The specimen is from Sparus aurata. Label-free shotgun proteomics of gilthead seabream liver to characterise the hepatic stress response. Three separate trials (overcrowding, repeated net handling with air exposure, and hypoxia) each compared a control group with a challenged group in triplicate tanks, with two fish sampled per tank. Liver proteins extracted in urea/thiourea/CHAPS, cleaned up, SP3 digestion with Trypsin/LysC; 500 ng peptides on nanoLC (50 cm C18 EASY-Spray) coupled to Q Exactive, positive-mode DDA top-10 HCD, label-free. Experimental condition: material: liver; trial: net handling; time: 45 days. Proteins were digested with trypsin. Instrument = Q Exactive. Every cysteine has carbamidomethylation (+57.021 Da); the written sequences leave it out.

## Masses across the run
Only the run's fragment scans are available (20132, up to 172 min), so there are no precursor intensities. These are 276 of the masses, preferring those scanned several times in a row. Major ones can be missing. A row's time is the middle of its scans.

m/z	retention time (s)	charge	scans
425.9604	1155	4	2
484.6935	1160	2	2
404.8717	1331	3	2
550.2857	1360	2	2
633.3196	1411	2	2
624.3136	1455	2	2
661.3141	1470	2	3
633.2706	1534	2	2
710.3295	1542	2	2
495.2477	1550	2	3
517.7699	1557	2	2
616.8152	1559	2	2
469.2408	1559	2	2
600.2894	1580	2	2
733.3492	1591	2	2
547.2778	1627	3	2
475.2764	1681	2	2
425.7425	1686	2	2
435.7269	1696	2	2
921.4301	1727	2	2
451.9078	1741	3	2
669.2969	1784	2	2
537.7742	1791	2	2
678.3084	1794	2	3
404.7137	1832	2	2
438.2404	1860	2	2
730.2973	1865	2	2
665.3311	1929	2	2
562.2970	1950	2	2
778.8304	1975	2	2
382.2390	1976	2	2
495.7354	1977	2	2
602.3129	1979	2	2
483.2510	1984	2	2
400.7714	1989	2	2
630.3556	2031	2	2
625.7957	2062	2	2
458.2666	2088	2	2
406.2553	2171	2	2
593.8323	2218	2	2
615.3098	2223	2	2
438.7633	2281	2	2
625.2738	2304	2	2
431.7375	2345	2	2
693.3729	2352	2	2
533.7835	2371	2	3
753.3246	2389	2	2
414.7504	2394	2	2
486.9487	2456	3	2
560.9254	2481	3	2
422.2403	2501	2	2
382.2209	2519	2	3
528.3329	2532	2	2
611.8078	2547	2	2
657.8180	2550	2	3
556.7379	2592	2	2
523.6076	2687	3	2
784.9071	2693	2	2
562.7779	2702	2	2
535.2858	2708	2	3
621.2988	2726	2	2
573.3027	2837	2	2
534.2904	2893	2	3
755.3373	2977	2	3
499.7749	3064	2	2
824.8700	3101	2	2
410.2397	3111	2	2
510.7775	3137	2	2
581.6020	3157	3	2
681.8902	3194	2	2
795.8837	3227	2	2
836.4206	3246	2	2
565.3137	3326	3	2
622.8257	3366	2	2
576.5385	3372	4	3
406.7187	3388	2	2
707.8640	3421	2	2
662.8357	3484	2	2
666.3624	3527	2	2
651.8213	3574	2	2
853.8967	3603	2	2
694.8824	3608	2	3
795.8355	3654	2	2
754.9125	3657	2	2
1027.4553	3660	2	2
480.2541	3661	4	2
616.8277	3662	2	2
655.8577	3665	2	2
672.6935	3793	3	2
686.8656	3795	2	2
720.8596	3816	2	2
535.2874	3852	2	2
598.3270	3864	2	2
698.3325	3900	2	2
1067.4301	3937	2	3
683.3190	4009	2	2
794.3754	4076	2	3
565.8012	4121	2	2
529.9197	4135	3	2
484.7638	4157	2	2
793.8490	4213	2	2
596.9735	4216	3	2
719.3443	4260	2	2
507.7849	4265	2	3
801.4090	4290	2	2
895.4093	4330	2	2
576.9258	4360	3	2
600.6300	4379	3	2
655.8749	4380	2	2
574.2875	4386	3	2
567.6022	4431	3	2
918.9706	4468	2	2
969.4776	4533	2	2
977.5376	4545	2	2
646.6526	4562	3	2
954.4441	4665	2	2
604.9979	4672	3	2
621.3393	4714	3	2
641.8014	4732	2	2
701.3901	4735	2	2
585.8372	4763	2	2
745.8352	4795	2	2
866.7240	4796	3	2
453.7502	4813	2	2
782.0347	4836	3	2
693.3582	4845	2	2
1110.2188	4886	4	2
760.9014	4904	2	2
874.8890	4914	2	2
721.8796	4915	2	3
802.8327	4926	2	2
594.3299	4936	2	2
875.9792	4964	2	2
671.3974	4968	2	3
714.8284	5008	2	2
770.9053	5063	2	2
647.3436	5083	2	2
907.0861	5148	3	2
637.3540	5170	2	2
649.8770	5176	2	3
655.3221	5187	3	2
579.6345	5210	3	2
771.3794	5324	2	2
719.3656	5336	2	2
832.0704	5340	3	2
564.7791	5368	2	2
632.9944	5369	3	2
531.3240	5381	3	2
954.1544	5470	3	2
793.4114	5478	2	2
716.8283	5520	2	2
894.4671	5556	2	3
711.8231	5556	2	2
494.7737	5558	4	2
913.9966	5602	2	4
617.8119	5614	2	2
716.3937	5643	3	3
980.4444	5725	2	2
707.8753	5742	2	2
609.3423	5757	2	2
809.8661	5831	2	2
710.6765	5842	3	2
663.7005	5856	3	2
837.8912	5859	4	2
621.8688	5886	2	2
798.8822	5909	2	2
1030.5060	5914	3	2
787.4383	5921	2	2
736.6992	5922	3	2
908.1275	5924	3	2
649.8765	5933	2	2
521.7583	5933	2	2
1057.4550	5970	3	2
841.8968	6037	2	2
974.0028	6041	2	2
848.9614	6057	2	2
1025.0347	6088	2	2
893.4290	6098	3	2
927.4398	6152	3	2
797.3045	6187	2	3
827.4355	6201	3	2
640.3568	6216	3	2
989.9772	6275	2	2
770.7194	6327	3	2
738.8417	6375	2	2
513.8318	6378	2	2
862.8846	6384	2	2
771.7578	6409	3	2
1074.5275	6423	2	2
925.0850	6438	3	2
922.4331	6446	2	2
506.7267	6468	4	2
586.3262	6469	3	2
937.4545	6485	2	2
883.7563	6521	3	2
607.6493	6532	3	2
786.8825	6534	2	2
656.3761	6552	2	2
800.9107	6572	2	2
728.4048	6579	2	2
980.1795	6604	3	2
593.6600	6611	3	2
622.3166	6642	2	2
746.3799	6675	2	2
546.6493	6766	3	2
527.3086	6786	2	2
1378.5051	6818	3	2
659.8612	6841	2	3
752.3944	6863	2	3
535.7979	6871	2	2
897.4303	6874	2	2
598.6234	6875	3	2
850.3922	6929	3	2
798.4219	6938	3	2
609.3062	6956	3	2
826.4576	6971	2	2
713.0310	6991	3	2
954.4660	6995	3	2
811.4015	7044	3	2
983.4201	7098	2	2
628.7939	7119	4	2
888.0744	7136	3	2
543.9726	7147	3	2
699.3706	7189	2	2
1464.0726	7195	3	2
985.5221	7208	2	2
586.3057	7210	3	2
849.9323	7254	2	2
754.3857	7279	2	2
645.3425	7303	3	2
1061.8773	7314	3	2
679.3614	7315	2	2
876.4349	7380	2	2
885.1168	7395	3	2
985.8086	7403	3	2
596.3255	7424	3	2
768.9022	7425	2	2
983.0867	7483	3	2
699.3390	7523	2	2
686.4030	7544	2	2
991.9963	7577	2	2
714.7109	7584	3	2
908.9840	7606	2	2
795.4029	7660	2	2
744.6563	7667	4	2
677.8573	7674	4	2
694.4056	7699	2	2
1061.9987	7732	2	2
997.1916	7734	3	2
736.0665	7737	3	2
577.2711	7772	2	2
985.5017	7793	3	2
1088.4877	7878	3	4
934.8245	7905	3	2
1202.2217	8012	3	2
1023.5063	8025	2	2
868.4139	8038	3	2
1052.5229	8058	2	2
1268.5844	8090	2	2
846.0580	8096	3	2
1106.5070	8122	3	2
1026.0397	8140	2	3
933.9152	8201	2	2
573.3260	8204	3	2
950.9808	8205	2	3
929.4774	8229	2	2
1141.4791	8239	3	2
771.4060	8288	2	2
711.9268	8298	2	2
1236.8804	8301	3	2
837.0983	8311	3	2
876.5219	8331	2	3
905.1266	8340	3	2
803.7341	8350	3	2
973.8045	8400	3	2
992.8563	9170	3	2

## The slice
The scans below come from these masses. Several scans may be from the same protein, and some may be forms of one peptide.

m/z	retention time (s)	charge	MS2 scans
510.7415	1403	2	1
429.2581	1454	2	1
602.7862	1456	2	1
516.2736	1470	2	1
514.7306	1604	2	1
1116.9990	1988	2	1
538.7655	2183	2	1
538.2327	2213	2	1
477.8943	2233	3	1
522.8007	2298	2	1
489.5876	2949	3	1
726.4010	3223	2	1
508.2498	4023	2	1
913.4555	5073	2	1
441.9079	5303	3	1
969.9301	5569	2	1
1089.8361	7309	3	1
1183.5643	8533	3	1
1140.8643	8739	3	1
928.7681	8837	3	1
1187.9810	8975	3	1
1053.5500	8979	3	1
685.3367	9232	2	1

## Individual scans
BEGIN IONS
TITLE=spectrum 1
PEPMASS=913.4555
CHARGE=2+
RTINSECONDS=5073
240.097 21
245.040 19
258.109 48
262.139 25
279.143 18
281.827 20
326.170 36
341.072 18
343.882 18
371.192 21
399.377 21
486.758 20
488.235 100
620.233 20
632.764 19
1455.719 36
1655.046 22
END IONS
Proposed sequence: EQLPVEIQACAVPEDK
Probability correct: 90%
Next best: n/a
Source protein: Tubulin tyrosine ligase-like family, member 12 (TTLL12, A0A671VTM9)
Marked peaks:
y2: 262.139
y4: 488.235
y13: 1455.719
b2: 258.109
b3: 371.192
b2-H2O: 240.097
internal PVE: 326.170

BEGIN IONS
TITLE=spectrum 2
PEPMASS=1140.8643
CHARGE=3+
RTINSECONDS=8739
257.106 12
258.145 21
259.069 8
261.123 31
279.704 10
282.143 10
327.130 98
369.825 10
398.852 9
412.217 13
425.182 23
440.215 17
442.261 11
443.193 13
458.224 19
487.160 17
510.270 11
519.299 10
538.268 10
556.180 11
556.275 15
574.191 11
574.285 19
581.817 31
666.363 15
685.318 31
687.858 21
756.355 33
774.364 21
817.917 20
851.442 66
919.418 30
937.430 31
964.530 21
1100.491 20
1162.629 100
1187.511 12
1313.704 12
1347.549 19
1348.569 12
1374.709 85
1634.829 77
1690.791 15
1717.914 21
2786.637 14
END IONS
Proposed sequence: EPFSLEAYYSCPNDLPYPDPTIGQFMIQK
Probability correct: 90%
Next best: n/a
Source protein: Heat shock protein 4b (HSPA4, A0A671WZW0)
Marked peaks:
y4: 519.299
y5: 666.363
y7: 851.442
y8: 964.530
y10: 1162.629
y10++: 581.817
y12: 1374.709
y12++: 687.858
y14: 1634.829
y14++: 817.917
b5: 574.285
b7: 774.364
b8: 937.430
b9: 1100.491
b10: 1187.511
b11: 1347.549
y2-NH3: 258.145
b4-H2O: 443.193
b5-H2O: 556.275
b6-H2O: 685.318
b7-H2O: 756.355
b8-H2O: 919.418
internal PY: 261.123
internal PND: 327.130
internal PNDL: 440.215
internal CPND: 487.160

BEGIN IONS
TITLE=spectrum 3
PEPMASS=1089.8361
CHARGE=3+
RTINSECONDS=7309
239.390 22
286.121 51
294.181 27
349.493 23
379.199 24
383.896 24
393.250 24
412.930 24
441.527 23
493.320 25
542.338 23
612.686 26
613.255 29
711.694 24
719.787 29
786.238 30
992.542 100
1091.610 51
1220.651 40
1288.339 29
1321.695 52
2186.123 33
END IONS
Proposed sequence: MTAPTPEEMGHCDNVYLTEVGDTQVVVFK
Probability correct: 60%
Next best: another sequence or form 40%
Source protein: T-complex protein 1 subunit theta (CCT8, A0A671WRU4), if the peptide is right
Marked peaks:
y2: 294.181
y3: 393.250
y9: 992.542
y10: 1091.610
y11: 1220.651
y12: 1321.695
b3-H2O: 286.121

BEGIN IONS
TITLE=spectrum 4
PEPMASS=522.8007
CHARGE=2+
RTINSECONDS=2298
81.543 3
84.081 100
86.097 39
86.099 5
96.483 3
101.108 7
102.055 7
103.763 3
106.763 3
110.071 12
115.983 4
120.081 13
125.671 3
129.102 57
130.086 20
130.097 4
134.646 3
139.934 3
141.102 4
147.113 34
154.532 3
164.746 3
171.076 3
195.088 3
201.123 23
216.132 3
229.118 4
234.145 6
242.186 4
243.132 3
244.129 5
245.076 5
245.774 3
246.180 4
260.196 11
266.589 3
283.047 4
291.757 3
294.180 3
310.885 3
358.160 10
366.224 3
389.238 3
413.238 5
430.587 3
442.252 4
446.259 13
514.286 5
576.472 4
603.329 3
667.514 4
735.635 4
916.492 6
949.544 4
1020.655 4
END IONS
Proposed sequence: KDELIGEIK
Probability correct: 95%
Next best: n/a
Source protein: D-3-phosphoglycerate dehydrogenase (PHGDH, A0A671YUI3)
Marked peaks:
y1: 147.113
y2: 260.196
y3: 389.238
y4: 446.259
y8: 916.492
b2: 244.129
y1-H2O: 129.102
y1-NH3: 130.086
y2-H2O: 242.186
a1: 101.108
a2: 216.132
precursor-NH3++: 514.286
internal DEL: 358.160
internal ELIG: 413.238
immonium K-NH3: 84.081
immonium L/I: 86.097
immonium E: 102.055

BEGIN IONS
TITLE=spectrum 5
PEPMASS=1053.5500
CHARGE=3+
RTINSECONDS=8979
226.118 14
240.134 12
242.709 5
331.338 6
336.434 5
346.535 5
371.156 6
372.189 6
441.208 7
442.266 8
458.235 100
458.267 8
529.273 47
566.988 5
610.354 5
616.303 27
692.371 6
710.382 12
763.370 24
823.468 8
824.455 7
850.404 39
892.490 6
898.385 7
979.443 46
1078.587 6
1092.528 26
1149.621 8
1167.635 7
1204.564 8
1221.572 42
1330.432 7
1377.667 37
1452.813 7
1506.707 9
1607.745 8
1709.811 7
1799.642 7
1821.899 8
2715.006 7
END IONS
Proposed sequence: ASVNPQLLSSVAGLLTTEGVEIESFSAPADR
Probability correct: 99%
Next best: n/a
Source protein: D-3-phosphoglycerate dehydrogenase (PHGDH, A0A671YUI3)
Marked peaks:
y4: 458.235
y5: 529.273
y6: 616.303
y7: 763.370
y8: 850.404
y9: 979.443
y10: 1092.528
y11: 1221.572
y13: 1377.667
y14: 1506.707
y15: 1607.745
y17: 1821.899
b4: 372.189
b7: 710.382
b8: 823.468
b12: 1167.635
y4-NH3: 441.208
b3-H2O: 240.134
b7-H2O: 692.371
b9-H2O: 892.490
b11-H2O: 1078.587
b12-H2O: 1149.621
internal PQ: 226.118
internal QLLS: 442.266

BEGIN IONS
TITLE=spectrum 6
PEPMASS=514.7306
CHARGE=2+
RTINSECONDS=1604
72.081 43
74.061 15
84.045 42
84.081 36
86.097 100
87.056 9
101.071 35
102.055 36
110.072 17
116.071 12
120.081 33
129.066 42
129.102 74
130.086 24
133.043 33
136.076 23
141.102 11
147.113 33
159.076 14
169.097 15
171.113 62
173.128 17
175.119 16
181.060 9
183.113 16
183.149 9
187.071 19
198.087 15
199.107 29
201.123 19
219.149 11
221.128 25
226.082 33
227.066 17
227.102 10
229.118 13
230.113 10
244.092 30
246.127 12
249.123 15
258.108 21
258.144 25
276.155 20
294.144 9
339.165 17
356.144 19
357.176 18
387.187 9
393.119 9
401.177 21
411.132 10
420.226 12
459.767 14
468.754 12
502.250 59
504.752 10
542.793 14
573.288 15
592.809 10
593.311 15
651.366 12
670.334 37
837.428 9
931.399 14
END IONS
Proposed sequence: PTCSYCIK
Probability correct: 60%
Next best: another sequence or form 40%
Source protein: Glutaredoxin (thioltransferase) (GLRX, A0A671U4I7), if the peptide is right
Marked peaks:
y1: 147.113
y3: 420.226
y7: 931.399
b2: 199.107
y1-H2O: 129.102
y1-NH3: 130.086
a2: 171.113
internal CSY-H2O: 393.119
internal CSY: 411.132
immonium T: 74.061
immonium K-NH3: 84.081
immonium L/I: 86.097
immonium C(cam): 133.043
immonium Y: 136.076

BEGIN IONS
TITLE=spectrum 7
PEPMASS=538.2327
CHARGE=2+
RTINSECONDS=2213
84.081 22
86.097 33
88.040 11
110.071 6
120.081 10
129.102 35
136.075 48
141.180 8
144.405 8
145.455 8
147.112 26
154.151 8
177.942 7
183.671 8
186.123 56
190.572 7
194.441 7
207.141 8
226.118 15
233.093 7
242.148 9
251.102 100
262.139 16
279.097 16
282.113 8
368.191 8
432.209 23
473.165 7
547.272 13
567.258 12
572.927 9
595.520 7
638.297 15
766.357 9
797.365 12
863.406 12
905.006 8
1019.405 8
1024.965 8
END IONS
Proposed sequence: DYSYGEVDK
Probability correct: 98%
Next best: n/a
Source protein: long-chain-fatty-acid--CoA ligase (zgc:101540, A0A671VW23)
Marked peaks:
y1: 147.112
y2: 262.139
y5: 547.272
y7: 797.365
b2: 279.097
y1-H2O: 129.102
a1: 88.040
a2: 251.102
immonium K-NH3: 84.081
immonium Y: 136.075
Another precursor seems to contribute: NVPQAAMSMK, charge 2, m/z 538.77; its peaks: y5 567.258, y6 638.297, y7 766.357, y8 863.406

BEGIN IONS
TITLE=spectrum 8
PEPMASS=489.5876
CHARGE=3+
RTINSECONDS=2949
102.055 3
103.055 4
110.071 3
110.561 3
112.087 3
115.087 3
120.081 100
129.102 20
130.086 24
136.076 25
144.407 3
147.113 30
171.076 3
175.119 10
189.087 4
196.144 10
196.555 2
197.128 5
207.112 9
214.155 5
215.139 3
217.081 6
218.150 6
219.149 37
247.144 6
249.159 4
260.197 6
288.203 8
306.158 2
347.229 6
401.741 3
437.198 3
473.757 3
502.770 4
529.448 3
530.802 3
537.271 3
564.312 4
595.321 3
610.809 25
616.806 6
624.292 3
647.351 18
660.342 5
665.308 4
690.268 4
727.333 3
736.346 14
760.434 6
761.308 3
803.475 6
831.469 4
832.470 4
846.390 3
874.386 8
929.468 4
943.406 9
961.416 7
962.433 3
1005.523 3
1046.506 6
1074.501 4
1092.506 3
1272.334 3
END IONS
Proposed sequence: FVSESDRDALSLK
Probability correct: 99%
Next best: n/a
Source protein: Heat shock protein 4b (HSPA4, A0A671WZW0)
Marked peaks:
y1: 147.113
y2: 260.197
y3: 347.229
y7++: 401.741
y9++: 502.770
y11++: 610.809
y12++: 660.342
b2: 247.144
y1-H2O: 129.102
y1-NH3: 130.086
a2: 219.149
internal SE-CO: 189.087
internal SE: 217.081
immonium E: 102.055
immonium R-NH3: 112.087
immonium F: 120.081

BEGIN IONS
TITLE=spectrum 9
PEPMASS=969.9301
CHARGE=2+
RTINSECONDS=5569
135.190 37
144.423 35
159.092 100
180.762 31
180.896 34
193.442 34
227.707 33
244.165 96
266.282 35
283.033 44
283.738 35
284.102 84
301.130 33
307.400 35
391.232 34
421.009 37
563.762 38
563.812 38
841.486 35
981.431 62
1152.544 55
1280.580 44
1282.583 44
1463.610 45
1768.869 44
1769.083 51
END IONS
Proposed sequence: WNSAAEEGLSDCEVFPK
Probability correct: 90%
Next best: n/a
Source protein: a variant or close relative of Heat shock protein 4b (HSPA4, A0A671WZW0)
Marked peaks:
y2: 244.165
y3: 391.232
y8: 981.431
y11: 1280.580
b2: 301.130
b2-NH3: 284.102
immonium W: 159.092

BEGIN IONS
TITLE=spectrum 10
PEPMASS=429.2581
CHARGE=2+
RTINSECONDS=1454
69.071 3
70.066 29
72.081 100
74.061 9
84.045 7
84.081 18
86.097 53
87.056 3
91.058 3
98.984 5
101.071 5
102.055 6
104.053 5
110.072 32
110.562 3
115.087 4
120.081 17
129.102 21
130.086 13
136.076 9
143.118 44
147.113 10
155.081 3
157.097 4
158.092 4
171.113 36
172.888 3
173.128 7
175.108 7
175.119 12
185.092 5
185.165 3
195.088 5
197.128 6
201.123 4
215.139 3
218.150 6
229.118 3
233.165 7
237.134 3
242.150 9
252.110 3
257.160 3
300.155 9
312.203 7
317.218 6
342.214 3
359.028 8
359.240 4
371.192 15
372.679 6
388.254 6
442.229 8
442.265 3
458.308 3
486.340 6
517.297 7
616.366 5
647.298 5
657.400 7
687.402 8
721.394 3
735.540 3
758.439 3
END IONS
Proposed sequence: VAAVEAVAK
Probability correct: 99%
Next best: n/a
Source protein: Spectrin beta chain (SPTBN2, A0A671YL93)
Marked peaks:
y1: 147.113
y2: 218.150
y3: 317.218
y4: 388.254
y5: 517.297
y6: 616.366
y7: 687.402
y8: 758.439
b2: 171.113
b3: 242.150
y1-H2O: 129.102
y1-NH3: 130.086
y2-NH3: 201.123
a2: 143.118
internal AVE: 300.155
internal AAVE: 371.192
immonium V: 72.081
immonium E-H2O: 84.045
immonium K-NH3: 84.081
immonium E: 102.055

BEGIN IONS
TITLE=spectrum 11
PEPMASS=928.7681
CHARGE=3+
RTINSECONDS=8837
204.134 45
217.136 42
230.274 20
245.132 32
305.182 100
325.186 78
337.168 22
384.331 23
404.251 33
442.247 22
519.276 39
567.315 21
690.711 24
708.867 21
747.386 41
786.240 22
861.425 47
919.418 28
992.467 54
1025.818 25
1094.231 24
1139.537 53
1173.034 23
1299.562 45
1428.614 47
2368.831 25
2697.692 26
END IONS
Proposed sequence: LMSANSSDLPLNIECFMNDIDVTGK
Probability correct: 99%
Next best: n/a
Source protein: Heat shock protein 4b (HSPA4, A0A671WZW0)
Marked peaks:
y2: 204.134
y3: 305.182
y4: 404.251
y5: 519.276
y7: 747.386
y8: 861.425
y9: 992.467
y10: 1139.537
y11: 1299.562
y12: 1428.614
b2: 245.132
b9: 919.418
a2: 217.136
internal PLN: 325.186
internal PLNIE: 567.315

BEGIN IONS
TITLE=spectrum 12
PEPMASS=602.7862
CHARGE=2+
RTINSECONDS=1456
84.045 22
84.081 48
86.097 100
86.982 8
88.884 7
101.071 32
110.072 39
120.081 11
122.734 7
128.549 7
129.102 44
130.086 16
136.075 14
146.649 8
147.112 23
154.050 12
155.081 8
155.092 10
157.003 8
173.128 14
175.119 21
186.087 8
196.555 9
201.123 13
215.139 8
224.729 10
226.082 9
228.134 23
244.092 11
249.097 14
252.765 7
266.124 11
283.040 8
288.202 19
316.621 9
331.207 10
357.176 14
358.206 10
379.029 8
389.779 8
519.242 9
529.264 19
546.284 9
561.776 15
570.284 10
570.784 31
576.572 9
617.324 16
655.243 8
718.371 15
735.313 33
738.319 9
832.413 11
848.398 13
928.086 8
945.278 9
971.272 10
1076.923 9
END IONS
Proposed sequence: INELSEEDQK
Probability correct: 95%
Next best: n/a
Source protein: GTP-binding protein 4 (GTPBP4, A0A671Z4L8)
Marked peaks:
y1: 147.112
y4: 519.242
y6: 735.313
y7: 848.398
b2: 228.134
b3: 357.176
y1-H2O: 129.102
y1-NH3: 130.086
immonium E-H2O: 84.045
immonium K-NH3: 84.081
immonium L/I: 86.097
immonium Q: 101.071

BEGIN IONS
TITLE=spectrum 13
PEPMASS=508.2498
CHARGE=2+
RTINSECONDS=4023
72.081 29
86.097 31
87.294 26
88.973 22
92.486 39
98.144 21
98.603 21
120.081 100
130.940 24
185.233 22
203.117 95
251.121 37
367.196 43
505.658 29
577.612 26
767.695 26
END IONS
Proposed sequence: FMGAELYGK
Probability correct: 60%
Next best: another sequence or form 40%
Source protein: D-3-phosphoglycerate dehydrogenase (PHGDH, A0A671YUI3), if the peptide is right
Marked peaks:
y3: 367.196
a2: 251.121
immonium L/I: 86.097
immonium F: 120.081

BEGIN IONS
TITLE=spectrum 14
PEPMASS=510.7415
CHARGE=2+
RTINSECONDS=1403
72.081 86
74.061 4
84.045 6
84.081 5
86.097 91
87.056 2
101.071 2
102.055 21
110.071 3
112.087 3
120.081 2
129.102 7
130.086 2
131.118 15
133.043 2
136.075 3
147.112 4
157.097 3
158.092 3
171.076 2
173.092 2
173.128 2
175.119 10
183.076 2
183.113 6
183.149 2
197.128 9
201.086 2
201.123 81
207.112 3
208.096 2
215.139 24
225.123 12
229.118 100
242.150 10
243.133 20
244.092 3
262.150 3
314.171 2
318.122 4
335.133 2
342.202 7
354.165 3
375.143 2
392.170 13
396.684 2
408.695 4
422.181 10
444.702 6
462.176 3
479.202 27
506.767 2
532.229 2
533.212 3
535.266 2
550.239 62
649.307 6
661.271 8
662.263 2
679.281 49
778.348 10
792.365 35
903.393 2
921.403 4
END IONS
Proposed sequence: VEIEASGCR
Probability correct: 99%
Next best: n/a
Source protein: D-3-phosphoglycerate dehydrogenase (PHGDH, A0A671YUI3)
Marked peaks:
y1: 175.119
y3: 392.170
y4: 479.202
y5: 550.239
y6: 679.281
y7: 792.365
y7++: 396.684
y8: 921.403
b2: 229.118
b3: 342.202
y1-NH3: 158.092
y2-NH3: 318.122
y3-NH3: 375.143
y4-NH3: 462.176
y5-H2O: 532.229
y5-NH3: 533.212
y6-H2O: 661.271
y8-H2O: 903.393
a2: 201.123
internal EA-CO: 173.092
internal EA-H2O: 183.076
internal EA: 201.086
internal EI-CO: 215.139
internal EI-H2O: 225.123
internal EI: 243.133
internal IEA: 314.171
immonium V: 72.081
immonium E-H2O: 84.045
immonium L/I: 86.097
immonium E: 102.055
immonium R-NH3: 112.087
immonium C(cam): 133.043

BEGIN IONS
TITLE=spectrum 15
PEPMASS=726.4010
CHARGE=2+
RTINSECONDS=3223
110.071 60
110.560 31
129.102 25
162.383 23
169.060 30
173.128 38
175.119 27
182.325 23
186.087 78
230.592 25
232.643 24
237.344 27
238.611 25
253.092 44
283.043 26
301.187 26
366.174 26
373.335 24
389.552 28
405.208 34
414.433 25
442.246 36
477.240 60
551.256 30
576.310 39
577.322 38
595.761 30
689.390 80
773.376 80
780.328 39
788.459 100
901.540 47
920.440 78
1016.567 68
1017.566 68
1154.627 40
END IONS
Proposed sequence: GQIHDIVLVGGSTR
Probability correct: 99%
Next best: n/a
Source protein: Heat shock protein 8 (HSPA8, A0A671U983)
Marked peaks:
y1: 175.119
y5: 477.240
y6: 576.310
y7: 689.390
y8: 788.459
y9: 901.540
y10: 1016.567
y11++: 577.322
b2: 186.087
b5: 551.256
b2-NH3: 169.060
internal HD: 253.092
internal IHD: 366.174
immonium H: 110.071
y10 isotope: 1017.566

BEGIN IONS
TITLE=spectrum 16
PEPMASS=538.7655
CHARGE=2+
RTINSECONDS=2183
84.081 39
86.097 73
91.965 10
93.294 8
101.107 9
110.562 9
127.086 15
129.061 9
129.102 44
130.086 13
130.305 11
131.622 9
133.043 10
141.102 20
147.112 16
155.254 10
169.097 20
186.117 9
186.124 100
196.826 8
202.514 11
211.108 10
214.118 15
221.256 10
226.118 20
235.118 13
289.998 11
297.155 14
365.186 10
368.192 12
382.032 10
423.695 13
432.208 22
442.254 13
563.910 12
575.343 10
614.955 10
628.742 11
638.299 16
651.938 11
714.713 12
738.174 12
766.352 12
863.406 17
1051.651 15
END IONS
Proposed sequence: NVPQAAMSMK
Probability correct: 99%
Next best: n/a
Source protein: D-3-phosphoglycerate dehydrogenase (PHGDH, A0A671YUI3)
Marked peaks:
y1: 147.112
y3: 365.186
y6: 638.299
y7: 766.352
y8: 863.406
y8++: 432.208
b2: 214.118
y1-H2O: 129.102
y1-NH3: 130.086
y8-NH3++: 423.695
a2: 186.124
internal PQA: 297.155
internal PQAA: 368.192
immonium K-NH3: 84.081
immonium K: 101.107

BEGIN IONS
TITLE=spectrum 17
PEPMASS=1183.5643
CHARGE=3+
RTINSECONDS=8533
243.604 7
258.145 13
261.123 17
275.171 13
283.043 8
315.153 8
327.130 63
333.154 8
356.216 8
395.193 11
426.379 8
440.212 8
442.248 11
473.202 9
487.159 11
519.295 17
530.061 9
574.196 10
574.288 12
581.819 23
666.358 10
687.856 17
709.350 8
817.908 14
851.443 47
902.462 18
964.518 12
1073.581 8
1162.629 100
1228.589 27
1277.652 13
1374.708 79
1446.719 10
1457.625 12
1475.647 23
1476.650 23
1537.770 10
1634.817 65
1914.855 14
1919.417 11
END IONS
Against scan 2, the neutral mass is about 128.10 Da heavier. The peaks in common include that scan's y7, y8, y10, y10++, y12, y12++, y14 and y14++. Moved by the same mass: scan 2's b7 to 902.462 (b8 here), b9 to 1228.589 (b10 here), b11 to 1475.647 (b12 here).
Proposed sequence: KEPFSLEAYYSCPNDLPYPDPTIGQFMIQK
Probability correct: 90%
Next best: n/a
Source protein: Heat shock protein 4b (HSPA4, A0A671WZW0)
Marked peaks:
y2: 275.171
y4: 519.295
y5: 666.358
y7: 851.443
y8: 964.518
y10: 1162.629
y10++: 581.819
y11: 1277.652
y12: 1374.708
y12++: 687.856
y13: 1537.770
y14: 1634.817
y14++: 817.908
b2: 258.145
b8: 902.462
b10: 1228.589
b12: 1475.647
b16: 1914.855
b12-H2O: 1457.625
internal PY: 261.123
internal PND: 327.130
internal GQF: 333.154
internal PNDL: 440.212
internal PYPD: 473.202
internal CPND: 487.159
internal YYSC: 574.196
internal PFSLE: 574.288
b12 isotope: 1476.650

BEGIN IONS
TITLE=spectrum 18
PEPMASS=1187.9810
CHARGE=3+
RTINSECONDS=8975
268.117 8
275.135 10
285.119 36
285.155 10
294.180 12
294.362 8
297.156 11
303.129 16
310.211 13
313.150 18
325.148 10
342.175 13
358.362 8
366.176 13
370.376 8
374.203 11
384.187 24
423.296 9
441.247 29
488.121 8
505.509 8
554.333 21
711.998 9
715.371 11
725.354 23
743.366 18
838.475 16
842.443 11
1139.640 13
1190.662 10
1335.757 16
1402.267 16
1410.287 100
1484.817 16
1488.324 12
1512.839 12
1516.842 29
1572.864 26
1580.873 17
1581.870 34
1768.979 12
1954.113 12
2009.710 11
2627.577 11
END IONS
Proposed sequence: ASGSVQGGVPVLLELSDSVFRQPVSLTGNLLFFK
Probability correct: 90%
Next best: n/a
Source protein: D-3-phosphoglycerate dehydrogenase (PHGDH, A0A671YUI3)
Marked peaks:
y2: 294.180
y3: 441.247
y4: 554.333
y7: 838.475
y10: 1139.640
y12: 1335.757
y25++: 1410.287
y27++: 1488.324
y28++: 1516.842
y29++: 1580.873
b4: 303.129
b9: 743.366
b4-H2O: 285.119
b5-H2O: 384.187
b9-H2O: 725.354
a4: 275.135
a9: 715.371
internal VQG: 285.155
internal PVL: 310.211
internal VQGG: 342.175
internal PVLL: 423.296

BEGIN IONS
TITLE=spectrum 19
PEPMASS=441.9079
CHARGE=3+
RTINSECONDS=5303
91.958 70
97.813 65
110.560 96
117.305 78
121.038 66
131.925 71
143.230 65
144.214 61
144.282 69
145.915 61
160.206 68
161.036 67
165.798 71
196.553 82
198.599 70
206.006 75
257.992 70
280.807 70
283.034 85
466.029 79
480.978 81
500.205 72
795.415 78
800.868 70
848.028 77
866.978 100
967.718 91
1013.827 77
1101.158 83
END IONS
Proposed sequence: unassigned

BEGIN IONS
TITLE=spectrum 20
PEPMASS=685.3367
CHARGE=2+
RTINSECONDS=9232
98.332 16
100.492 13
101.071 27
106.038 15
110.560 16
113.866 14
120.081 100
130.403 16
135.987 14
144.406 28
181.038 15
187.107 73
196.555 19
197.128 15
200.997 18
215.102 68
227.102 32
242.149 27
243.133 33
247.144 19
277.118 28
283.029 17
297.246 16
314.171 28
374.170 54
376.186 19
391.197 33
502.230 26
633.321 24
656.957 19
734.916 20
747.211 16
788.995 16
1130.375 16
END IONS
Proposed sequence: DVVFEFPEFQL
Probability correct: 90%
Next best: n/a
Source protein: 40S ribosomal protein S7 (RPS7, A0A671X346)
Marked peaks:
y5: 633.321
b2: 215.102
b3: 314.171
y2-H2O: 242.149
y2-NH3: 243.133
a2: 187.107
internal EFP: 374.170
internal VFE: 376.186
internal PEFQ: 502.230
immonium Q: 101.071
immonium F: 120.081

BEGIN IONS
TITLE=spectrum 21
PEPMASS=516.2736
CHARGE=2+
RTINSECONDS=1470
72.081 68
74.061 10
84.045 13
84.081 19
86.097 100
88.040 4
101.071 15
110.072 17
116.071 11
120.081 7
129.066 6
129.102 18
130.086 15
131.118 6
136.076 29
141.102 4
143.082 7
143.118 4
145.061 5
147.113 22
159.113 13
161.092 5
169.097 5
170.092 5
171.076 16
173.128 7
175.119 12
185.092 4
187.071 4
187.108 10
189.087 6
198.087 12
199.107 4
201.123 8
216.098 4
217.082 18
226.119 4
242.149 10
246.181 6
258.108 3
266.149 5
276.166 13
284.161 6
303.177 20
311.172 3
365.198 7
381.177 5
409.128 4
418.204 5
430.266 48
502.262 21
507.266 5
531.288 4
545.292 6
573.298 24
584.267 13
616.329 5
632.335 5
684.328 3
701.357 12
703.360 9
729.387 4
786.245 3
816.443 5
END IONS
Proposed sequence: QSLSADPSVK
Probability correct: 99%
Next best: n/a
Source protein: Heat shock protein 4b (HSPA4, A0A671WZW0)
Marked peaks:
y1: 147.113
y2: 246.181
y4: 430.266
y5: 545.292
y6: 616.329
y7: 703.360
y8: 816.443
b2: 216.098
y1-H2O: 129.102
y1-NH3: 130.086
b2-H2O: 198.087
b3-H2O: 311.172
b6-H2O: 584.267
a1: 101.071
precursor-H2O++: 507.266
internal SV-CO: 159.113
internal SV-H2O: 169.097
internal SL-CO: 173.128
internal PS: 185.092
internal AD: 187.071
internal SV: 187.108
internal SL: 201.123
internal PSV-H2O: 266.149
internal PSV: 284.161
immonium V: 72.081
immonium Q-NH3: 84.045
immonium K-NH3: 84.081
immonium L/I: 86.097
immonium D: 88.040

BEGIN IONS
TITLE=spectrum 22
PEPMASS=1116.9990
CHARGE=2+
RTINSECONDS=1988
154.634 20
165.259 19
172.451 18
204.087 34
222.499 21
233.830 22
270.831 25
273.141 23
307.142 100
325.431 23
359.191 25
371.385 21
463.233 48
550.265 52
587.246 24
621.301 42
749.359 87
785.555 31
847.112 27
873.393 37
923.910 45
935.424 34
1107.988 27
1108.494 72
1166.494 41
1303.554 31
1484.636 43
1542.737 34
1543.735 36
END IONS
Proposed sequence: ESGITVNQTHCAADGAASGVCK
Probability correct: 90%
Next best: n/a
Source protein: D-3-phosphoglycerate dehydrogenase (PHGDH, A0A671YUI3)
Marked peaks:
y2: 307.142
y4: 463.233
y5: 550.265
y6: 621.301
y8: 749.359
y10: 935.424
y12: 1166.494
y13: 1303.554
y17++: 873.393
y18++: 923.910
b14: 1484.636
precursor-H2O++: 1107.988
precursor-NH3++: 1108.494
internal SGIT: 359.191

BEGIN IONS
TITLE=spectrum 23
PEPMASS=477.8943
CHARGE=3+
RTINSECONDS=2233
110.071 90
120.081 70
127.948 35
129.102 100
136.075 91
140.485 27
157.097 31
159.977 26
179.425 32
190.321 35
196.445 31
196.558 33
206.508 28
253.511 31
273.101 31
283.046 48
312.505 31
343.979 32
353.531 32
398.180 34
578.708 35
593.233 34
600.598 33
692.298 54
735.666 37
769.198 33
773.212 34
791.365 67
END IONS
Proposed sequence: GVSPYHVVEECR
Probability correct: 90%
Next best: n/a
Source protein: Aspartyl aminopeptidase (DNPEP, A0A671YVA6)
Marked peaks:
y4: 593.233
y5: 692.298
y6: 791.365
b2: 157.097
a2: 129.102
internal PYH: 398.180
immonium H: 110.071
immonium Y: 136.075

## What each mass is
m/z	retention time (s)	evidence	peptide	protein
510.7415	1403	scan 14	VEIEASGCR	PHGDH
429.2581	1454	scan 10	VAAVEAVAK	SPTBN2
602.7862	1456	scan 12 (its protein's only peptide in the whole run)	INELSEEDQK	GTPBP4 (rests on one peptide)
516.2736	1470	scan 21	QSLSADPSVK	HSPA4
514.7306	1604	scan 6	PTCSYCIK (uncertain)	GLRX, if the peptide is right
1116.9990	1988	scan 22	ESGITVNQTHCAADGAASGVCK	PHGDH
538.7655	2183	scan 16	NVPQAAMSMK	PHGDH
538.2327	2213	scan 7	DYSYGEVDK	long-chain-fatty-acid--CoA ligase (A0A671VW23)
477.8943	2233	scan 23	GVSPYHVVEECR	DNPEP
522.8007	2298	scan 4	KDELIGEIK	PHGDH
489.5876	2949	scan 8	FVSESDRDALSLK	HSPA4
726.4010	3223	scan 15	GQIHDIVLVGGSTR	HSPA8
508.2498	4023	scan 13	FMGAELYGK (uncertain)	PHGDH, if the peptide is right
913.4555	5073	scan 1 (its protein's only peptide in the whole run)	EQLPVEIQACAVPEDK	TTLL12 (rests on one peptide)
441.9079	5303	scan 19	unlabelled	-
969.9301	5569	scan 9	WNSAAEEGLSDCEVFPK	a variant or close relative of HSPA4
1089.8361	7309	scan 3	MTAPTPEEMGHCDNVYLTEVGDTQVVVFK (uncertain)	CCT8, if the peptide is right
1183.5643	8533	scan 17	KEPFSLEAYYSCPNDLPYPDPTIGQFMIQK	HSPA4
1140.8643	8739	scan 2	EPFSLEAYYSCPNDLPYPDPTIGQFMIQK	HSPA4
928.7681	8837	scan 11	LMSANSSDLPLNIECFMNDIDVTGK	HSPA4
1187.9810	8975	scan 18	ASGSVQGGVPVLLELSDSVFRQPVSLTGNLLFFK	PHGDH
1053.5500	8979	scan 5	ASVNPQLLSSVAGLLTTEGVEIESFSAPADR	PHGDH
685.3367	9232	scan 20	DVVFEFPEFQL	RPS7

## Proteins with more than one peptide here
- Scans 2, 8, 9, 11, 17 and 21: 6 peptides of Heat shock protein 4b (HSPA4, A0A671WZW0) or of its close relatives.
- Scans 4, 5, 14, 16, 18 and 22: 6 peptides of D-3-phosphoglycerate dehydrogenase (PHGDH, A0A671YUI3). These scans cover residues 38-46, 120-129, 399-429 and 432-496 of its 528 residues. Scan 13 may belong here too.